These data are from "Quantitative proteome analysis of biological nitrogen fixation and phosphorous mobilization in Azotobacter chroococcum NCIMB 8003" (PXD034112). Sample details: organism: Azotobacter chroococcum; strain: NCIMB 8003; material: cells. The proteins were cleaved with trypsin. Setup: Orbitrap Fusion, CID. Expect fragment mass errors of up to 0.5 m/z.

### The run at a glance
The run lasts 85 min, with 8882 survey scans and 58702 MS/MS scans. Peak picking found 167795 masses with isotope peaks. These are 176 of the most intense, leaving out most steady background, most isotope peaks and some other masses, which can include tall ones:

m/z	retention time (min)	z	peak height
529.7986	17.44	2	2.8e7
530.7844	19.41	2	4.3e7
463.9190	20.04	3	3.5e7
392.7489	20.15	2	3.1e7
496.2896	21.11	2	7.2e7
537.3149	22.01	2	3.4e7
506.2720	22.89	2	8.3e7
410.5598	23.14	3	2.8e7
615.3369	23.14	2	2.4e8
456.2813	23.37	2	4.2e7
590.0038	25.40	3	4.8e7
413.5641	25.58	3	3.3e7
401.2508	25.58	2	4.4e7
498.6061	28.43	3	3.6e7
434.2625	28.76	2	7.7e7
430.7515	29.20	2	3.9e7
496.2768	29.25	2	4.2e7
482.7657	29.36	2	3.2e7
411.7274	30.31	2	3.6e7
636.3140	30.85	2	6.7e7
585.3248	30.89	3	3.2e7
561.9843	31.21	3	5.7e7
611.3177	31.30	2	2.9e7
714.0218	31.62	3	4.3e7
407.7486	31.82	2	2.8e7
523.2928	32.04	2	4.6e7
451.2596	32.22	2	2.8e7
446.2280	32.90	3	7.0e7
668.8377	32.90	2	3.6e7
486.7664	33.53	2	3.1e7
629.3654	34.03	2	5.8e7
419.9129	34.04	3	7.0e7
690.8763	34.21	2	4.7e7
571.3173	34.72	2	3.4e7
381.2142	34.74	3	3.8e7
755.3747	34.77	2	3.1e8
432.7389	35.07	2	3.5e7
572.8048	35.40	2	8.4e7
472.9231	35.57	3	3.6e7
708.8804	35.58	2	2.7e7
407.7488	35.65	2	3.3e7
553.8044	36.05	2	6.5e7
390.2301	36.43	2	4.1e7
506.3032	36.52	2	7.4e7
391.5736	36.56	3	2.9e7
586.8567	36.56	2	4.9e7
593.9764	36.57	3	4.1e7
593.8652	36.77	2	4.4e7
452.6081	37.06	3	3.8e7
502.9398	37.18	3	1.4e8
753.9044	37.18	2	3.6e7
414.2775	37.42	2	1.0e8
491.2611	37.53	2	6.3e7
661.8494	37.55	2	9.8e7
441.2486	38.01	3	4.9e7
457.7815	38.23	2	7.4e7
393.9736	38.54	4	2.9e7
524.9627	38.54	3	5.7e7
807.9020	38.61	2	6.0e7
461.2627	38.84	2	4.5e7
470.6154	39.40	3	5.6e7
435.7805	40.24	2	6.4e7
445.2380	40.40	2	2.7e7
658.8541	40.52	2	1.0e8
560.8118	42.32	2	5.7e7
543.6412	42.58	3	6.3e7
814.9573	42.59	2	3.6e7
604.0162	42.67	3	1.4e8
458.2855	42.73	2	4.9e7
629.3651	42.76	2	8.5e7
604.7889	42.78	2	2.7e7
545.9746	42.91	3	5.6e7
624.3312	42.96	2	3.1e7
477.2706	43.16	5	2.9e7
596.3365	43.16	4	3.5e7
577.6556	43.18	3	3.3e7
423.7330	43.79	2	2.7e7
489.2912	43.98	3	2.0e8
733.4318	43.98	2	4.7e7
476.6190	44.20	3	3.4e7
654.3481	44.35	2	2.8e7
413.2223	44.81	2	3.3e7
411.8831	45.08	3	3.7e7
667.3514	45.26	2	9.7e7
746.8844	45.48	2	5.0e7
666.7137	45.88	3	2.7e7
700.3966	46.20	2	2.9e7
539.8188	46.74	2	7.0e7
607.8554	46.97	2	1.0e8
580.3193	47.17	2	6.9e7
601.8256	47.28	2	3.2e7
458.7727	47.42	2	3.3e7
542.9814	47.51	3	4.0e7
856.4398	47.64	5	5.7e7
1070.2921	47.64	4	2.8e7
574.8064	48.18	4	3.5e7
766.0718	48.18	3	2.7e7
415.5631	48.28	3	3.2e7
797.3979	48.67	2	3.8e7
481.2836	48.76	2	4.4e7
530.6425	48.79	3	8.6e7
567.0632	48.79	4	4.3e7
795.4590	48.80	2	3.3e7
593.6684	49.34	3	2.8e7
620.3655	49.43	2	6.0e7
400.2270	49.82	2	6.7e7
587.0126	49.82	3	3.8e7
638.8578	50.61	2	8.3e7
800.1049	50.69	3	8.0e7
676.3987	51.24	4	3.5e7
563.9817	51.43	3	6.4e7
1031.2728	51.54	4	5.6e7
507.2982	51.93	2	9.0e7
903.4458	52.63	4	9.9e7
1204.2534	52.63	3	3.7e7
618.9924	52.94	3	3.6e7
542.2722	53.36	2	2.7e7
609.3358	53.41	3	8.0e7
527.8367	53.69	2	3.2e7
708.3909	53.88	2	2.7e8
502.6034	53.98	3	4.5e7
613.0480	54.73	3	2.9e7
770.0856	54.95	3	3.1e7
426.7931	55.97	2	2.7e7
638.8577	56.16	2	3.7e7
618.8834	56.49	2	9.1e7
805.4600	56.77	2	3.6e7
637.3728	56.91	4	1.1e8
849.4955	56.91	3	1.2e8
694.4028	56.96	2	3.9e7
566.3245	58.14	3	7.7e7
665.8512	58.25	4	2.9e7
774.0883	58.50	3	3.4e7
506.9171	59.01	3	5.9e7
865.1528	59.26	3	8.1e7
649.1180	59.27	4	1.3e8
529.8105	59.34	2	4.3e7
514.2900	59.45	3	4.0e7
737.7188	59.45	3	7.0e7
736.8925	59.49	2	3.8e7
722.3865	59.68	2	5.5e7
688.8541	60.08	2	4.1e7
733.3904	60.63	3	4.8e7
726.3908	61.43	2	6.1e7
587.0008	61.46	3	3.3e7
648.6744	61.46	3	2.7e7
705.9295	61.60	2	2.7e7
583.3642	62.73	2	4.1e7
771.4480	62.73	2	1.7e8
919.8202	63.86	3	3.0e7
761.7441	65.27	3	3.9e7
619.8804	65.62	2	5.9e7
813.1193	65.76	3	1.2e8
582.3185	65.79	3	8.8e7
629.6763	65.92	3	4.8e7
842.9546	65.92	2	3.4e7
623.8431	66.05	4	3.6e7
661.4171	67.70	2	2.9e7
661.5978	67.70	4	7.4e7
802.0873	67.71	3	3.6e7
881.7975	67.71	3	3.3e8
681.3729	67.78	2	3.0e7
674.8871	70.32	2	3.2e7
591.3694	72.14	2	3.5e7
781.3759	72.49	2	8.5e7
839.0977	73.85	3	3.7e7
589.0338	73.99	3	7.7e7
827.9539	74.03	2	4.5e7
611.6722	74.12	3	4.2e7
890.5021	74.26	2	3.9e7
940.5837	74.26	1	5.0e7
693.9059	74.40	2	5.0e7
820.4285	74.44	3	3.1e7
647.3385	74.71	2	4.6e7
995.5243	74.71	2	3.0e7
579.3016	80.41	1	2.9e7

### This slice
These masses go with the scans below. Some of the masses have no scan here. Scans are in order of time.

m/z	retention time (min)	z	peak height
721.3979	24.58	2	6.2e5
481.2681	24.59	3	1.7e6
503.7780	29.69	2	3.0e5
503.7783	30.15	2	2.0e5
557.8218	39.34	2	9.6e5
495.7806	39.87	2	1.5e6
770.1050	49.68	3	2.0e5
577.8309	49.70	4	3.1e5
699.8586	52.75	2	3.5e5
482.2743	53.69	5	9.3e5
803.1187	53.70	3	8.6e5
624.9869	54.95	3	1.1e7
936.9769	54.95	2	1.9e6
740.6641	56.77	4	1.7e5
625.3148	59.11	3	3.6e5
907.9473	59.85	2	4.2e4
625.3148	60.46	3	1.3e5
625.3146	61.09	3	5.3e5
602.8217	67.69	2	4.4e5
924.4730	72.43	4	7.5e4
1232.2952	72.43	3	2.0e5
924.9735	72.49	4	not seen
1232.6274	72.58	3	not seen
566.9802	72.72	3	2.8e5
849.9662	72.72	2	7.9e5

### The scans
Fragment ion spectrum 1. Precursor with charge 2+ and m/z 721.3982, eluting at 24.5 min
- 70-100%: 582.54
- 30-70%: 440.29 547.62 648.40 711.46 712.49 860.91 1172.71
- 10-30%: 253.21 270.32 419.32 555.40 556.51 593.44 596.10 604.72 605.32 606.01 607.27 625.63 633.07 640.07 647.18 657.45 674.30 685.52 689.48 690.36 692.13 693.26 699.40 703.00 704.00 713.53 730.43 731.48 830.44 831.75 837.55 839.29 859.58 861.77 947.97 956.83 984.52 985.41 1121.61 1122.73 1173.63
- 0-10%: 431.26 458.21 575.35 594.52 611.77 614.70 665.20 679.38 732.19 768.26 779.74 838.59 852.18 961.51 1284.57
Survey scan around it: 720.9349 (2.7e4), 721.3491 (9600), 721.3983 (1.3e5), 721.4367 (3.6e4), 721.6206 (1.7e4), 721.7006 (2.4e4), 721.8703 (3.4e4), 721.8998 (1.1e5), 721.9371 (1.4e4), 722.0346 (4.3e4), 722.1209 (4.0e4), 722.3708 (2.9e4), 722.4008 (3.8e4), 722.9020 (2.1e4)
Peak assignments: 253.21 is b2-NH3; 270.32 is b2; 458.21 is y4; 575.35 is a5; 605.32 is y5; 648.40 is b11²⁺; 657.45 is b6-NH3; 674.30 is b6; 712.49 is precursor-H2O²⁺; 768.26 is y6; 837.55 is b7; 838.59 is b7 M+1; 839.29 is y7; 984.52 is b8; 1121.61 is b9; 1122.73 is b9 M+1; 1172.71 is y10; 1173.63 is y10 M+1
Peptide matches:
1. IRPHVAYFHSSK | confident, 99%

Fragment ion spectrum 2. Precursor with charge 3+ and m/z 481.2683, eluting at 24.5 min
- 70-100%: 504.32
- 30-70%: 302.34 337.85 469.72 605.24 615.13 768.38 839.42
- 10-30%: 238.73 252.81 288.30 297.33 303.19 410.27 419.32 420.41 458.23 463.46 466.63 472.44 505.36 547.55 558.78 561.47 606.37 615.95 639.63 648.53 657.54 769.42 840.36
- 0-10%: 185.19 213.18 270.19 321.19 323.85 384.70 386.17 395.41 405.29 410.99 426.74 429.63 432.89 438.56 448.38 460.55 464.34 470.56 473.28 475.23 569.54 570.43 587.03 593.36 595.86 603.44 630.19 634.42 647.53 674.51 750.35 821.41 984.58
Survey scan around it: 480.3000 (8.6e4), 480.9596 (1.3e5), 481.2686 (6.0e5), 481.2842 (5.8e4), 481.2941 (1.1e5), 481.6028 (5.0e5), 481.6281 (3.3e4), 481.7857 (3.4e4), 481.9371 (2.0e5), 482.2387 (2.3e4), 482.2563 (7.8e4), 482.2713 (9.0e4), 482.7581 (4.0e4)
The same neutral mass as scan 1, at another charge and at about the same time. The peaks in common include that scan's b2, b6, b8, b11²⁺, y4, y5, y6 and y7.
Peak assignments: 252.81 is b4²⁺; 270.19 is b2; 302.34 is b5²⁺; 321.19 is y3; 337.85 is b6²⁺; 384.70 is y6²⁺; 410.27 is b7-H2O²⁺; 419.32 is b7²⁺; 420.41 is y7²⁺; 458.23 is y4; 469.72 is y8²⁺; 504.32 is b4; 505.36 is b4 M+1; 561.47 is b9²⁺; 587.03 is y10²⁺; 595.86 is b10-H2O²⁺; 603.44 is b5; 605.24 is y5; 606.37 is y5 M+1; 648.53 is b11²⁺; 674.51 is b6; 768.38 is y6; 769.42 is y6 M+1; 839.42 is y7; 840.36 is y7 M+1; 984.58 is b8
Peptide matches:
1. IRPHVAYFHSSK | confident, 99%

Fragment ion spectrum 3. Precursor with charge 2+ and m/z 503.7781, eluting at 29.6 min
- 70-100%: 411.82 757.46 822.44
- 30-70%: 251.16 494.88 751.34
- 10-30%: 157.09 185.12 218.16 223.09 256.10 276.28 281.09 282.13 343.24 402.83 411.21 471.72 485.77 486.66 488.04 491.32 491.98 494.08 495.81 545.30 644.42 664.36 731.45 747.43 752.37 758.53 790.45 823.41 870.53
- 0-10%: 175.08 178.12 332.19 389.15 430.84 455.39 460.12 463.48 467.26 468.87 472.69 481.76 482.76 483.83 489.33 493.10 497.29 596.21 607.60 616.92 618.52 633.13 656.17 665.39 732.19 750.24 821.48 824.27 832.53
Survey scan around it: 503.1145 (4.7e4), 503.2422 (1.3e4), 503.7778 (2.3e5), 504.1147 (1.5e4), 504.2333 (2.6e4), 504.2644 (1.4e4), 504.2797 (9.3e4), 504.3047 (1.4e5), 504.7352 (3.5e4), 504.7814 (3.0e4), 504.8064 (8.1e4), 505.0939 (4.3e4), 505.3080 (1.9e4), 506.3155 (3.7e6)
Peak assignments: 157.09 is y1-H2O or a2; 175.08 is y1; 185.12 is b2; 256.10 is b3; 276.28 is y2; 343.24 is b4; 389.15 is y3; 411.82 is y8²⁺; 494.88 is precursor-H2O²⁺; 664.36 is y6; 665.39 is y6 M+1; 731.45 is b8; 751.34 is y7; 752.37 is y7 M+1; 822.44 is y8; 823.41 is y8 M+1; 832.53 is b9
Peptide matches:
1. AIASGM[Oxidation]ALTR | confident, 99%

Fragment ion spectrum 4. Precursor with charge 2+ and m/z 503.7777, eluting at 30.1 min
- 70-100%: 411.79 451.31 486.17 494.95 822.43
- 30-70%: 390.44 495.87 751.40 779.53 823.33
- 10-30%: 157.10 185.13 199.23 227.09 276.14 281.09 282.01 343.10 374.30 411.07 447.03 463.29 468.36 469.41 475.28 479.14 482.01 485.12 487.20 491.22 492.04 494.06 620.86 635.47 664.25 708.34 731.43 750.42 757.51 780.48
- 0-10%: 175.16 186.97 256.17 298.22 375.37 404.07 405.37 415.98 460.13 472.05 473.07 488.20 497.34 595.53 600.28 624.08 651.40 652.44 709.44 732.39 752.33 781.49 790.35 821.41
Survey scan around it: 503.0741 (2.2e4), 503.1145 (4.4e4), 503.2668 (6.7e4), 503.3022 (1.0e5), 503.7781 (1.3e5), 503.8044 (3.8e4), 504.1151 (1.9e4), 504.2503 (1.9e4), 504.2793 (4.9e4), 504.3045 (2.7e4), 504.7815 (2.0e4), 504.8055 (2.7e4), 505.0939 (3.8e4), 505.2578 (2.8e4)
The same precursor as scan 3. The peaks in common include that scan's b4, b8, y1, y2, y6, y7, y8 and y8²⁺.
Peak assignments: 157.10 is a2 or y1-H2O; 175.16 is y1; 185.13 is b2; 256.17 is b3; 276.14 is y2; 343.10 is b4; 411.79 is y8²⁺; 460.13 is y4; 468.36 is y9²⁺; 494.95 is precursor-H2O²⁺; 600.28 is b7-H2O; 664.25 is y6; 731.43 is b8; 732.39 is b8 M+1; 751.40 is y7; 752.33 is y7 M+1; 822.43 is y8; 823.33 is y8 M+1
Peptide matches:
1. AIASGM[Oxidation]ALTR | confident, 99%

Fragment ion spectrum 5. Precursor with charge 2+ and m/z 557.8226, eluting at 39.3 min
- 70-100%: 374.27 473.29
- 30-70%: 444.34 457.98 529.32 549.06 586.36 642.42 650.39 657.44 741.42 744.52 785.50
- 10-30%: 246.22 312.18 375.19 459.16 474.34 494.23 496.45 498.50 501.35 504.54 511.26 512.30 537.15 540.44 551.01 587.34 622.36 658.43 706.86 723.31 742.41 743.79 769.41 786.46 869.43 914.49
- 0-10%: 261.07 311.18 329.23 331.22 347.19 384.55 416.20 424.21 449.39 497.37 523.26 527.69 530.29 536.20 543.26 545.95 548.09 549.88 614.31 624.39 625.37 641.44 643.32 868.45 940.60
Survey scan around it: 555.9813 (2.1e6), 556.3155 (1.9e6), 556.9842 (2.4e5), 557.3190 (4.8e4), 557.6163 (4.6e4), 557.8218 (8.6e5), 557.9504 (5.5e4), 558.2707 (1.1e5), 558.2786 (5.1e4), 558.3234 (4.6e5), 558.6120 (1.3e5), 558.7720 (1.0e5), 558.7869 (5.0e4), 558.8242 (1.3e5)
Peak assignments: 246.22 is y2; 312.18 is b3-H2O; 329.23 is y6²⁺; 374.27 is y3; 375.19 is y3 M+1; 457.98 is y8²⁺; 473.29 is y4; 474.34 is y4 M+1; 501.35 is y9²⁺ or a5; 511.26 is b5-H2O; 529.32 is b5; 530.29 is b5 M+1; 549.06 is precursor-H2O²⁺; 586.36 is y5; 587.34 is y5 M+1; 614.31 is a6; 624.39 is b6-H2O; 642.42 is b6; 643.32 is b6 M+1; 657.44 is y6; 658.43 is y6 M+1; 741.42 is b7; 742.41 is b7 M+1; 785.50 is y7; 786.46 is y7 M+1; 869.43 is b8; 914.49 is y8; 940.60 is b9
Peptide matches:
1. LSEQALVQAR | confident, 99%

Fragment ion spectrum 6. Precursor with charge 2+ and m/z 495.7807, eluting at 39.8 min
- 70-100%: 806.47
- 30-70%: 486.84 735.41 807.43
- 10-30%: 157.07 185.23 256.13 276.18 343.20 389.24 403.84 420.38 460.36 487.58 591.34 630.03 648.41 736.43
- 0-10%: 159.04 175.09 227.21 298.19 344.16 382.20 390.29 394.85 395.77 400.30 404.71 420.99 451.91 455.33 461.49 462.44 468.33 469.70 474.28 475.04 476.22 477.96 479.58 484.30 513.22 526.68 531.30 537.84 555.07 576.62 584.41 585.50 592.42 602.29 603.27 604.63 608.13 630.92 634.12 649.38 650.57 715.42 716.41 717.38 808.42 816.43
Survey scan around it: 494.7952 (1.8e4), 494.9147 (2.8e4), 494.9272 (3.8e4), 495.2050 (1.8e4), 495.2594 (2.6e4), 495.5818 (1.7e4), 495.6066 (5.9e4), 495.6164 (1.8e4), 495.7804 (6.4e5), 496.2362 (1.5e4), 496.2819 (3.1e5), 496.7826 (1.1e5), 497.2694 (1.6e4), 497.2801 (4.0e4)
Against scan 4, this peptide measures about 15.99 Da lighter. Shared peaks include that scan's b2, b3, b4, y1, y2 and y4. Shifted by that mass, divided by the ion's charge: that scan's b8 to 715.42, y6 to 648.41, y7 to 735.41, y8 to 806.47, y8²⁺ to 403.84.
Peak assignments: 157.07 is a2 or y1-H2O; 175.09 is y1; 185.23 is b2; 256.13 is b3; 276.18 is y2; 343.20 is b4; 382.20 is b5-H2O; 389.24 is y3; 390.29 is y3 M+1; 400.30 is b5; 403.84 is y8²⁺; 460.36 is y4; 461.49 is y4 M+1; 486.84 is precursor-H2O²⁺; 513.22 is b6-H2O; 531.30 is b6; 591.34 is y5; 592.42 is y5 M+1; 602.29 is b7; 603.27 is b7 M+1; 648.41 is y6; 649.38 is y6 M+1; 715.42 is b8; 716.41 is b8 M+1; 735.41 is y7; 736.43 is y7 M+1; 806.47 is y8; 807.43 is y8 M+1; 816.43 is b9
Peptide matches:
1. AIASGMALTR | confident, 99%

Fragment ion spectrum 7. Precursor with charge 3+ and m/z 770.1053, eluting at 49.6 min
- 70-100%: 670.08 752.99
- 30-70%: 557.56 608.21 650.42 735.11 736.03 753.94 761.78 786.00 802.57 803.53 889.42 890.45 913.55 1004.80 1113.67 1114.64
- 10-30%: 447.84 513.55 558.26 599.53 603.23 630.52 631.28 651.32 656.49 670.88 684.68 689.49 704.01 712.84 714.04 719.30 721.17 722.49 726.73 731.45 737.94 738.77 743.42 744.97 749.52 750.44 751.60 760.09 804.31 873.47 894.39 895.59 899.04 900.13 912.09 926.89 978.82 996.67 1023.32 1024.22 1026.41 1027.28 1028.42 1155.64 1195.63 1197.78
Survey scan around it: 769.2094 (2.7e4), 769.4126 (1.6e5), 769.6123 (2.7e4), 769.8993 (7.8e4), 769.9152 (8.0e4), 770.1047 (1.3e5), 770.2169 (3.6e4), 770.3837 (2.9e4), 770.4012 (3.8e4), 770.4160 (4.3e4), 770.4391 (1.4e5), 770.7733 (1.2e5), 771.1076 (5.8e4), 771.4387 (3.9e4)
Peak assignments: 447.84 is b9²⁺; 557.56 is y11²⁺; 608.21 is y12²⁺; 630.52 is y6; 670.08 is y20³⁺; 731.45 is y7; 786.00 is y16²⁺; 802.57 is y8; 894.39 is b9; 1113.67 is y11; 1195.63 is b12
Peptide matches:
1. GLMPNPKVGTVTPDVATAVKNAK | probable, 90%

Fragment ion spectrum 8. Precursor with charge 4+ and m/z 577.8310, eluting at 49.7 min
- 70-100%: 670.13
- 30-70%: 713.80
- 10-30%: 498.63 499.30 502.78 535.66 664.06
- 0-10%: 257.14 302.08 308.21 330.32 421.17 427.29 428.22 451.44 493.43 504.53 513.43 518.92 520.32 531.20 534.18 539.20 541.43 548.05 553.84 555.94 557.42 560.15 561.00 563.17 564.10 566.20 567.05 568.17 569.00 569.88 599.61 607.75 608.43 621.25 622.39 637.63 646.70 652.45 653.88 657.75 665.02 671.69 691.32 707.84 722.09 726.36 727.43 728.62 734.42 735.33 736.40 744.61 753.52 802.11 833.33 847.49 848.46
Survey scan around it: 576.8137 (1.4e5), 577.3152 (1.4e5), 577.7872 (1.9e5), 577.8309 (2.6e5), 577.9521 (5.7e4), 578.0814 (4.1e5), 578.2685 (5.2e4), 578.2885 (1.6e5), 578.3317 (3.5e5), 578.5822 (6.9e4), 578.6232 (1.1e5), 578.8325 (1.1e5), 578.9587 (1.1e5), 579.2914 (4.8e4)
Same neutral mass as scan 7, in a different charge state and at about the same time. Shared peaks include that scan's y11²⁺, y12²⁺ and y20³⁺.
Peak assignments: 302.08 is b3; 451.44 is y9²⁺; 498.63 is b10²⁺; 557.42 is y11²⁺; 607.75 is y12²⁺; 664.06 is y20-H2O³⁺ or y20-NH3³⁺; 670.13 is y20³⁺; 707.84 is y14²⁺; 713.80 is y21³⁺
Peptide matches:
1. GLMPNPKVGTVTPDVATAVKNAK | confident, 99%

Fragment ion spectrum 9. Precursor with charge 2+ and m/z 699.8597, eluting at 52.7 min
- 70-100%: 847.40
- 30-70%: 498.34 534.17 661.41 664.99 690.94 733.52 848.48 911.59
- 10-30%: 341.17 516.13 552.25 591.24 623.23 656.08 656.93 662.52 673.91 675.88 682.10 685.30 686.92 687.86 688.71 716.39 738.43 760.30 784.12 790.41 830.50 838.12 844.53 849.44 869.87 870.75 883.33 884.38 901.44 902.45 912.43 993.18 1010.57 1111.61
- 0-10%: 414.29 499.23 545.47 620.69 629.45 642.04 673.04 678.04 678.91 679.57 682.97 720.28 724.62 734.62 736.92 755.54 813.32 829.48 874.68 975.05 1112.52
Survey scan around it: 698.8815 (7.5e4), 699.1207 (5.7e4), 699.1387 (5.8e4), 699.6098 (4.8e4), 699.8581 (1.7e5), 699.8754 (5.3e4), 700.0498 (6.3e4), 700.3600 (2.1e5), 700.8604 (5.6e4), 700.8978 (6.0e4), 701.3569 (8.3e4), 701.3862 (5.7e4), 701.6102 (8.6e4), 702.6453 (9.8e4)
Peak assignments: 498.34 is y4; 499.23 is y4 M+1; 534.17 is b5-H2O; 552.25 is b5; 591.24 is b6-H2O; 661.41 is y5; 662.52 is y5 M+1; 690.94 is precursor-H2O²⁺; 720.28 is b7-H2O; 738.43 is b7; 790.41 is y6; 829.48 is y7-H2O; 830.50 is y7-NH3; 847.40 is y7; 848.48 is y7 M+1; 883.33 is b8-H2O; 901.44 is b8; 1010.57 is y8; 1111.61 is y9; 1112.52 is y9 M+1
Peptide matches:
1. ASETYGEYPILR | confident, 99%

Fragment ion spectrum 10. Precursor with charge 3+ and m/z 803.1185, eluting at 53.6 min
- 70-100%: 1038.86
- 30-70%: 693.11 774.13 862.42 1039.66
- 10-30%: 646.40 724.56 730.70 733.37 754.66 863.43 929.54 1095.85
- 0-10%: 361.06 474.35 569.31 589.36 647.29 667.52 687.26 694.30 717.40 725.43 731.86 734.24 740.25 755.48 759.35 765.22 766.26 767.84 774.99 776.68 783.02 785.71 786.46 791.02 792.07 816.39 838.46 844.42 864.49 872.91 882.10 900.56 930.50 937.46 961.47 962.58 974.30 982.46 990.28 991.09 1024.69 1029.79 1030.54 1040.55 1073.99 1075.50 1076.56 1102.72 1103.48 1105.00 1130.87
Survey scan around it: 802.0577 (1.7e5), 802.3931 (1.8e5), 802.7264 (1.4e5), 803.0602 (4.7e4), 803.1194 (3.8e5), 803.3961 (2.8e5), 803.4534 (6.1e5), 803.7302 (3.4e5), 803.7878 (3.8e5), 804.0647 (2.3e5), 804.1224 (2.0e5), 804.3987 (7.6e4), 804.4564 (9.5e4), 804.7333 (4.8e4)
Peak assignments: 693.11 is y19³⁺; 724.56 is y20-H2O³⁺; 730.70 is y20³⁺; 754.66 is y13²⁺ or b14²⁺; 862.42 is b16²⁺; 961.47 is y17²⁺; 990.28 is y18²⁺; 1038.86 is y19²⁺; 1102.72 is b20²⁺
Peptide matches:
1. AFLPGSLVDVRPVRDTTHLEGK | probable, 90%

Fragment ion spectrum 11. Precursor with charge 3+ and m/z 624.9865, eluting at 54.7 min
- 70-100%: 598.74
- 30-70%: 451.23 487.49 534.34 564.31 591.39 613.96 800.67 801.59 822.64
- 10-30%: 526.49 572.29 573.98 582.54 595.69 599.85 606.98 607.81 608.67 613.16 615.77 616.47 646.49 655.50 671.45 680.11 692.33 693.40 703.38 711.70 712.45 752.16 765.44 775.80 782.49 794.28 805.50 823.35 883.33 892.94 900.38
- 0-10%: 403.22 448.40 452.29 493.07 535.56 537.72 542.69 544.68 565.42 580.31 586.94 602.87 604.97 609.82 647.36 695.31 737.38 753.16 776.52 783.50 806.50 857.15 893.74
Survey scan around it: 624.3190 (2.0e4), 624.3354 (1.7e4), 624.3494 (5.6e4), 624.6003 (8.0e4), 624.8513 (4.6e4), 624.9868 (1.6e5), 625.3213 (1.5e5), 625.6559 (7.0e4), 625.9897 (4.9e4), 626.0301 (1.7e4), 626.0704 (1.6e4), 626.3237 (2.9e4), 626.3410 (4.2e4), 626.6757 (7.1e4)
Peak assignments: 451.23 is y3; 452.29 is y3 M+1; 487.49 is y8²⁺; 564.31 is y4; 565.42 is y4 M+1; 572.29 is b7; 591.39 is b13²⁺; 615.77 is y10²⁺; 655.50 is b14²⁺; 680.11 is y12²⁺; 692.33 is y5; 693.40 is y5 M+1; 765.44 is y14²⁺; 805.50 is y6; 806.50 is y6 M+1; 822.64 is y16²⁺; 900.38 is b10
Peptide matches:
1. DNGGGNGAKEPALQLFER | confident, 99%

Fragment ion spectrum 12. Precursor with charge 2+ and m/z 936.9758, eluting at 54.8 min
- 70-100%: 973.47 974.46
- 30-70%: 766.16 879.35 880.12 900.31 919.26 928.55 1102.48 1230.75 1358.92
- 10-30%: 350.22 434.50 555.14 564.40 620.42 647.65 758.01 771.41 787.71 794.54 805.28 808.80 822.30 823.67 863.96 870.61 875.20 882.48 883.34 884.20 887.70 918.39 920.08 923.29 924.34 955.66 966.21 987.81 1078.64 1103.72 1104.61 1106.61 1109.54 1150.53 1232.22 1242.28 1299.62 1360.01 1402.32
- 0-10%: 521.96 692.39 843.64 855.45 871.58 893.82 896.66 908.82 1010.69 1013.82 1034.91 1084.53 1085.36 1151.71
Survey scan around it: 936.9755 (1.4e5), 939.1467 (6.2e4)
The same neutral mass as scan 11, at another charge and at about the same time. Shared peaks include that scan's b10, y4, y5 and y6.
Peak assignments: 555.14 is b7-NH3; 564.40 is y4; 692.39 is y5; 771.41 is b9; 805.28 is y6; 879.35 is y17²⁺; 883.34 is b10-NH3; 884.20 is b10-NH3 M+1; 900.31 is b10; 973.47 is y8; 974.46 is y8 M+1; 1084.53 is y9-H2O; 1102.48 is y9; 1230.75 is y10; 1358.92 is y12; 1360.01 is y12 M+1
Peptide matches:
1. DNGGGNGAKEPALQLFER | confident, 99%

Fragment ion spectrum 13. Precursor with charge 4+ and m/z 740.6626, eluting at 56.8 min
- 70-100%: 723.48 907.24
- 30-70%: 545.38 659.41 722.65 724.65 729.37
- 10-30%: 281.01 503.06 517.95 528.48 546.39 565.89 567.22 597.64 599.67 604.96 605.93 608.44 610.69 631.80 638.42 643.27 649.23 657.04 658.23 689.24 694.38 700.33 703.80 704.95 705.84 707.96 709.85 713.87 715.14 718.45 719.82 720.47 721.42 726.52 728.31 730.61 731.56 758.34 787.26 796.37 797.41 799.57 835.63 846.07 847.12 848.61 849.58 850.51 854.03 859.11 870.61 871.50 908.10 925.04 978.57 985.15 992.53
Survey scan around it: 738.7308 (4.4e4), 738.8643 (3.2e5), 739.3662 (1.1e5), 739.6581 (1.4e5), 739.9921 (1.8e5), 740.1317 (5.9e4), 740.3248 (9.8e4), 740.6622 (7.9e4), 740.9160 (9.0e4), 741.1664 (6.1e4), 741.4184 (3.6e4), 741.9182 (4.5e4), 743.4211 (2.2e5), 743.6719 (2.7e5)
Peak assignments: 638.42 is y6; 722.65 is y15²⁺; 758.34 is b14²⁺; 796.37 is y16²⁺; 835.63 is b16²⁺; 846.07 is y17²⁺; 925.04 is y19²⁺
Peptide matches:
1. ANAEIEKKLNSAVFPGAQGGPLEHVIAAK | probable, 90%

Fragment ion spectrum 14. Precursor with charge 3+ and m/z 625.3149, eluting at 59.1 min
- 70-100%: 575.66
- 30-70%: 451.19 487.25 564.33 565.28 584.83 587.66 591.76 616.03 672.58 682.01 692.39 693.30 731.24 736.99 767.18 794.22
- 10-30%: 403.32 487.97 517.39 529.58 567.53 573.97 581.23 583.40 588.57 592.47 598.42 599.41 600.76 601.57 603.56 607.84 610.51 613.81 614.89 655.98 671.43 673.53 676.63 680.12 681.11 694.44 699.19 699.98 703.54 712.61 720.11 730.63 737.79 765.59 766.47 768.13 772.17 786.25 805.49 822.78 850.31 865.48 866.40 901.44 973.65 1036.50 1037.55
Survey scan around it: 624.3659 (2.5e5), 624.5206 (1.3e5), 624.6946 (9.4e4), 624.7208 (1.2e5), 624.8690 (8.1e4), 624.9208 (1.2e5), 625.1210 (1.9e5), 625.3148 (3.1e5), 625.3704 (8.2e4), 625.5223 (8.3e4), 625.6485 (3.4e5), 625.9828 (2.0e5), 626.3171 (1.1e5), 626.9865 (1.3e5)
Relative to scan 11, the neutral mass is about 0.99 Da heavier. Recurring here: scan 11's y4, y5, y6, y8²⁺, y10²⁺, y12²⁺, y14²⁺ and y16²⁺.
Peak assignments: 451.19 is y3 or b10²⁺; 487.25 is y8²⁺; 564.33 is y4; 591.76 is b13²⁺; 616.03 is y10²⁺; 655.98 is b14²⁺; 680.12 is y12²⁺; 692.39 is y5; 693.30 is y5 M+1; 712.61 is b15²⁺; 736.99 is y13²⁺; 765.59 is y14²⁺; 794.22 is y15²⁺; 805.49 is y6; 822.78 is y16²⁺; 901.44 is b10; 973.65 is y8
Peptide matches:
1. DN[Deamidated]GGGNGAKEPALQLFER | possible, 55%
2. DNGGGN[Deamidated]GAKEPALQLFER | unlikely, 30%

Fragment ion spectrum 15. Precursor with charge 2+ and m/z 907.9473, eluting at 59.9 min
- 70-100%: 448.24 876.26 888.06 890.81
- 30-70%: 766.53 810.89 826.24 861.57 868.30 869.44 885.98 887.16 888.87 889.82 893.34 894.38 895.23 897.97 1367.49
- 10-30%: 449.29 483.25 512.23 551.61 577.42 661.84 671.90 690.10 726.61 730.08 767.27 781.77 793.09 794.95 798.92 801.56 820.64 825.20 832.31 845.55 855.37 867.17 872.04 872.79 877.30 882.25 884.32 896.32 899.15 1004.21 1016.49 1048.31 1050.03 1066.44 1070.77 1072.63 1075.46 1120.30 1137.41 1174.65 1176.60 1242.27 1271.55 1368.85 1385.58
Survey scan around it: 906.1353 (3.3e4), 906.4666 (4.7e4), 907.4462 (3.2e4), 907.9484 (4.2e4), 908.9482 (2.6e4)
Peak assignments: nothing assigned
Peptide matches: no confident match

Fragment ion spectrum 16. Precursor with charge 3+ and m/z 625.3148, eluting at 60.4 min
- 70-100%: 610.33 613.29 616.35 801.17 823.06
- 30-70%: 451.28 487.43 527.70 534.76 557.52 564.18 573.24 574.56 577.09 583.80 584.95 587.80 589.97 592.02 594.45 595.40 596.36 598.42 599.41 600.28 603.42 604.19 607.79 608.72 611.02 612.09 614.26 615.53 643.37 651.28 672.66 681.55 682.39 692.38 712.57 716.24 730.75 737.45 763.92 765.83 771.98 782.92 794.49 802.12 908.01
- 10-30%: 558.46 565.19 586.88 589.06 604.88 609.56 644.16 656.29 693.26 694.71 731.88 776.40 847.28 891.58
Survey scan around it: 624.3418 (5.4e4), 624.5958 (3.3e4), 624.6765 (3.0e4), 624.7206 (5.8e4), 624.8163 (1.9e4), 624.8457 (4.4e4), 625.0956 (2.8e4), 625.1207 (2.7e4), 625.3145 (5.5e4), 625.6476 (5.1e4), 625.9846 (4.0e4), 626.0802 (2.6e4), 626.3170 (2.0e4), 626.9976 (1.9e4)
Relative to scan 11, the neutral mass is about 0.98 Da heavier. Shared peaks include that scan's y4, y5, y14²⁺ and y16²⁺.
Peak assignments: 451.28 is y3 or b10²⁺; 564.18 is y4; 565.19 is y4 M+1; 573.24 is b7; 586.88 is y17³⁺; 592.02 is b13²⁺; 651.28 is y11²⁺; 656.29 is b14²⁺; 692.38 is y5; 693.26 is y5 M+1; 712.57 is b15²⁺; 737.45 is y13²⁺; 765.83 is y14²⁺; 794.49 is y15²⁺; 823.06 is y16²⁺
Peptide matches:
1. DNGGGN[Deamidated]GAKEPALQLFER | probable, 85%
2. another sequence or form | unlikely, 15%

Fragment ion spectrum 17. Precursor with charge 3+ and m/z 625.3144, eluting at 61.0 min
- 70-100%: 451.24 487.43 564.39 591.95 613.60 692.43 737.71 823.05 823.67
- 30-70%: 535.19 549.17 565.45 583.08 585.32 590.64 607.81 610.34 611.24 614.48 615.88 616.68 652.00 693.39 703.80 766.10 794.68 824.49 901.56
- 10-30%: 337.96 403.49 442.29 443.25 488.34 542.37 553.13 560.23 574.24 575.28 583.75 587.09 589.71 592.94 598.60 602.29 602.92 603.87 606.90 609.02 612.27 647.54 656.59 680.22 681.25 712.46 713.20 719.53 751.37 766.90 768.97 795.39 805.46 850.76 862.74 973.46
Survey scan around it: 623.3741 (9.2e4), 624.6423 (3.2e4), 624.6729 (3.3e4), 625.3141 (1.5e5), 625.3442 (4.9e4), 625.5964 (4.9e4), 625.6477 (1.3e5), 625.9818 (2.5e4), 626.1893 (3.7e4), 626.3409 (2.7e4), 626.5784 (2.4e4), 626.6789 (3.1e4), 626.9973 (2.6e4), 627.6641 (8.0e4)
The same precursor as scan 16. The peaks in common include scan 16's b13²⁺, b15²⁺, y4, y5, y13²⁺, y14²⁺, y15²⁺ and y16²⁺.
Peak assignments: 403.49 is y6²⁺; 451.24 is y3; 535.19 is b12²⁺; 549.17 is y16³⁺; 564.39 is y4; 565.45 is y4 M+1; 591.95 is b13²⁺; 615.88 is y10²⁺; 680.22 is y12²⁺; 692.43 is y5; 693.39 is y5 M+1; 712.46 is b15²⁺; 737.71 is y13²⁺; 766.10 is y14²⁺; 794.68 is y15²⁺; 805.46 is y6; 823.05 is y16²⁺; 850.76 is b17²⁺; 901.56 is b10; 973.46 is y8
Peptide matches:
1. DNGGGN[Deamidated]GAKEPALQLFER | likely, 80%
2. another sequence or form | unlikely, 20%

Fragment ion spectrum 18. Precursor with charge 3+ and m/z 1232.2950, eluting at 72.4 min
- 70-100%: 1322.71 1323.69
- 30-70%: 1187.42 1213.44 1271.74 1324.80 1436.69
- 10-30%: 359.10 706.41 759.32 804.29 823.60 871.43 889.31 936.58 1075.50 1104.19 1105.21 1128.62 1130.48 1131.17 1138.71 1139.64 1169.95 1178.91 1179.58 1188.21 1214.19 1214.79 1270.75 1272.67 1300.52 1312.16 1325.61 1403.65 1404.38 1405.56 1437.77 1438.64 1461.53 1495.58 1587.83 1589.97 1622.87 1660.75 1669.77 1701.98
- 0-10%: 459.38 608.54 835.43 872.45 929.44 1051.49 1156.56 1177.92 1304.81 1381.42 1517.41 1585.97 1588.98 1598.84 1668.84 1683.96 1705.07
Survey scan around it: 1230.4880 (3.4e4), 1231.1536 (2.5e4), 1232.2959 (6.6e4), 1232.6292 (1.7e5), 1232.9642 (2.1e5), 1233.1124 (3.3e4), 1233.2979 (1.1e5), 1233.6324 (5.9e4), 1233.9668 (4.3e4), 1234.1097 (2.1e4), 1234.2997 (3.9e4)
Peak assignments: 359.10 is y3; 706.41 is y6; 759.32 is b8-NH3; 835.43 is y7; 871.43 is b9-H2O; 929.44 is b10-NH3; 936.58 is y8; 1051.49 is y9; 1130.48 is b22²⁺; 1138.71 is y10; 1177.92 is b23-H2O²⁺; 1187.42 is b23²⁺; 1213.44 is y22²⁺ or y34³⁺; 1270.75 is b13; 1322.71 is y12 or b26²⁺; 1403.65 is y26²⁺; 1436.69 is y13; 1437.77 is y13 M+1; 1495.58 is b29²⁺; 1587.83 is b16; 1668.84 is b32²⁺
Peptide matches:
1. GQYVAGSILGKPVPGYLEEDNANPSSDTETFVALR | probable, 90%

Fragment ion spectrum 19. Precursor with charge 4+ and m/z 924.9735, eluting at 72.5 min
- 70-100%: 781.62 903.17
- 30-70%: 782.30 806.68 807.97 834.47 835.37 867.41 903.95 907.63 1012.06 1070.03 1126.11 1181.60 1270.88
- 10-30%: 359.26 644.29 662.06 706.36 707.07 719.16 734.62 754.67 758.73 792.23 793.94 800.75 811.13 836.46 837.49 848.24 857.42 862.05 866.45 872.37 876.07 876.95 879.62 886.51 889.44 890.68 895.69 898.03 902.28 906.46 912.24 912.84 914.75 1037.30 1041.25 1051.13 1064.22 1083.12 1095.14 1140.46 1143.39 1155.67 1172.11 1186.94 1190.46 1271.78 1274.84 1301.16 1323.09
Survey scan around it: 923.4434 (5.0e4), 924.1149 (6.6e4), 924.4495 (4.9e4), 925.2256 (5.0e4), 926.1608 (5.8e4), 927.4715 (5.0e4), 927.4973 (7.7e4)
Peak assignments: 359.26 is y3; 662.06 is y12²⁺; 706.36 is y6; 872.37 is b9-NH3; 889.44 is b9; 906.46 is b18-H2O²⁺; 1186.94 is b23²⁺; 1270.88 is b13; 1271.78 is b13 M+1; 1323.09 is b26²⁺
Peptide matches:
1. GQYVAGSILGKPVPGYLEEDNANPSSDTETFVALR as its M+2 isotope | likely, 70%
2. GQYVAGSILGKPVPGYLEEDN[Deamidated]ANPSSDTETFVALR as its M+1 isotope | unlikely, 10%
3. GQYVAGSILGKPVPGYLEEDNAN[Deamidated]PSSDTETFVALR as its M+1 isotope | unlikely, 5%

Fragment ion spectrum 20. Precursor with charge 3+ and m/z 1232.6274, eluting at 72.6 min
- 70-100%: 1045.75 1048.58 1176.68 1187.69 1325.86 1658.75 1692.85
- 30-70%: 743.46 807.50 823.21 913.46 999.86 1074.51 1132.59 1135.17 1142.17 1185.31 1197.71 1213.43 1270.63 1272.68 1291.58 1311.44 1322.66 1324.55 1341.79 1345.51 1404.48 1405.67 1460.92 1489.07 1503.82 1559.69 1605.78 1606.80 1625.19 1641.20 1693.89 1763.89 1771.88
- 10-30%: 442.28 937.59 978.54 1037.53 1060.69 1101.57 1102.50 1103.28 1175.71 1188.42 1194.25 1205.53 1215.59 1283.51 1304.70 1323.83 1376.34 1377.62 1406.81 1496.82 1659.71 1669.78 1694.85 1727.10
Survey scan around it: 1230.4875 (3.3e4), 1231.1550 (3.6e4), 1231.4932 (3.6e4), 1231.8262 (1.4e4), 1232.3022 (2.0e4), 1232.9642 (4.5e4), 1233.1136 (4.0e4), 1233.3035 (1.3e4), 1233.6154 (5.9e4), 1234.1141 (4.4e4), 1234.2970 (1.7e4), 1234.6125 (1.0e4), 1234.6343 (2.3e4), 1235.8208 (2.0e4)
Peak assignments: 1037.53 is b20²⁺; 1074.51 is b11; 1187.69 is b23²⁺; 1213.43 is y22²⁺; 1270.63 is b13; 1304.70 is y12-H2O; 1311.44 is y24²⁺; 1322.66 is y12; 1323.83 is y12 M+1; 1404.48 is y26²⁺; 1460.92 is y27²⁺; 1625.19 is y31²⁺; 1669.78 is b32²⁺
Peptide matches:
1. GQYVAGSILGKPVPGYLEEDN[Deamidated]ANPSSDTETFVALR | unlikely, 35%
2. GQYVAGSILGKPVPGYLEEDNAN[Deamidated]PSSDTETFVALR | unlikely, 20%
3. another sequence or form | possible, 45%

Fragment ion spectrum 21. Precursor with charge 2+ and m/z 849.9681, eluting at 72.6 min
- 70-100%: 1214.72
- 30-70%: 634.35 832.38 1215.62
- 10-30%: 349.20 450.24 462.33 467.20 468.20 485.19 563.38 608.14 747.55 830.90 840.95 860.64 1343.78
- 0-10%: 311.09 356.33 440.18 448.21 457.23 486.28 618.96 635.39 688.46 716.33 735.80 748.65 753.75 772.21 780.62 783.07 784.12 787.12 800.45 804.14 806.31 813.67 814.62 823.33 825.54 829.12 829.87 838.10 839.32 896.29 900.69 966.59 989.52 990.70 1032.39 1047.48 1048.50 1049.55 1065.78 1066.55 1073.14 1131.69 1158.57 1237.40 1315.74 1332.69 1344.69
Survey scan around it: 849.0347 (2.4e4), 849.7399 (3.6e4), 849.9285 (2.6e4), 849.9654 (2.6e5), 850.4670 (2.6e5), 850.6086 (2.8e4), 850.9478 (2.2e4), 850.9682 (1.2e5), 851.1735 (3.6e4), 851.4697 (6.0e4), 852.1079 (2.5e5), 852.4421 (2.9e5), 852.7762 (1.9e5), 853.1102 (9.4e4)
Peak assignments: 349.20 is y3; 356.33 is b4; 457.23 is a5; 462.33 is y4; 467.20 is b5-H2O; 485.19 is b5; 486.28 is b5 M+1; 563.38 is y5; 608.14 is y11²⁺; 634.35 is y6; 635.39 is y6 M+1; 747.55 is y7; 748.65 is y7 M+1; 814.62 is y15²⁺; 840.95 is precursor-H2O²⁺; 860.64 is y8; 1048.50 is b10-NH3; 1214.72 is y11; 1215.62 is y11 M+1; 1332.69 is b13-H2O; 1343.78 is y12; 1344.69 is y12 M+1
Peptide matches:
1. ANGLEPQELIATISSR | confident, 99%

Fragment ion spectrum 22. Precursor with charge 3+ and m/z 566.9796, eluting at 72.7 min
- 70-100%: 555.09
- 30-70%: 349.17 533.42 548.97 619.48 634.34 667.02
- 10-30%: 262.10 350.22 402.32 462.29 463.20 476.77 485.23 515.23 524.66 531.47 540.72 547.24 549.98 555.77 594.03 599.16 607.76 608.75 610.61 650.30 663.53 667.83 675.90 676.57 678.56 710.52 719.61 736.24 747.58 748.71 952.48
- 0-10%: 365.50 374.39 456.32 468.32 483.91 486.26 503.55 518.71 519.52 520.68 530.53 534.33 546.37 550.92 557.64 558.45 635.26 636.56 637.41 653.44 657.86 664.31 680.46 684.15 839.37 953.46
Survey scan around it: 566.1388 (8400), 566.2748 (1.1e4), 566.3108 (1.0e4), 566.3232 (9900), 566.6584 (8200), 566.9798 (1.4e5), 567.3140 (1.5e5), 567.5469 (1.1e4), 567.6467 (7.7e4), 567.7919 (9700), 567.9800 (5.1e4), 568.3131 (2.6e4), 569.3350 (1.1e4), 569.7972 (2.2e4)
Same neutral mass as scan 21, in a different charge state and at about the same time. Shared peaks include that scan's b5, y3, y4, y6, y7 and y11²⁺.
Peak assignments: 262.10 is y2; 349.17 is y3; 350.22 is y3 M+1; 374.39 is y7²⁺; 462.29 is y4; 476.77 is b9²⁺; 485.23 is b5; 533.42 is b10²⁺; 607.76 is y11²⁺; 619.48 is b12²⁺; 634.34 is y6; 635.26 is y6 M+1; 667.02 is b13-H2O²⁺; 675.90 is b13²⁺; 710.52 is b14-H2O²⁺ or b7; 719.61 is b14²⁺; 747.58 is y7; 839.37 is b8; 952.48 is b9; 953.46 is b9 M+1
Peptide matches:
1. ANGLEPQELIATISSR | confident, 99%

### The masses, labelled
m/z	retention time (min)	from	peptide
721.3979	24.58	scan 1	IRPHVAYFHSSK
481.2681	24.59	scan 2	IRPHVAYFHSSK
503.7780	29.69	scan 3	AIASGM[Oxidation]ALTR
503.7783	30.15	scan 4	AIASGM[Oxidation]ALTR
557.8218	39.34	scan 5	LSEQALVQAR
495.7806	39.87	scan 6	AIASGMALTR
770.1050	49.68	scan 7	GLMPNPKVGTVTPDVATAVKNAK
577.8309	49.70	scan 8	GLMPNPKVGTVTPDVATAVKNAK
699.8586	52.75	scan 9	ASETYGEYPILR
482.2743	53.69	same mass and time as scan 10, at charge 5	AFLPGSLVDVRPVRDTTHLEGK
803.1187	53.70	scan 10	AFLPGSLVDVRPVRDTTHLEGK
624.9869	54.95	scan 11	DNGGGNGAKEPALQLFER
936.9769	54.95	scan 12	DNGGGNGAKEPALQLFER
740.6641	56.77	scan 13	ANAEIEKKLNSAVFPGAQGGPLEHVIAAK
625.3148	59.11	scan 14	DN[Deamidated]GGGNGAKEPALQLFER (site uncertain)
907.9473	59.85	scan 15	not assigned
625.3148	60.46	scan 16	DNGGGN[Deamidated]GAKEPALQLFER
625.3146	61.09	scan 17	DNGGGN[Deamidated]GAKEPALQLFER (uncertain)
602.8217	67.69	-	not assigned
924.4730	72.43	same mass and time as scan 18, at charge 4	GQYVAGSILGKPVPGYLEEDNANPSSDTETFVALR
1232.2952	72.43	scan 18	GQYVAGSILGKPVPGYLEEDNANPSSDTETFVALR
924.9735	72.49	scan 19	GQYVAGSILGKPVPGYLEEDNANPSSDTETFVALR as its M+2 isotope (uncertain)
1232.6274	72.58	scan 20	GQYVAGSILGKPVPGYLEEDN[Deamidated]ANPSSDTETFVALR (only a guess)
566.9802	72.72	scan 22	ANGLEPQELIATISSR
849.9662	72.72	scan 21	ANGLEPQELIATISSR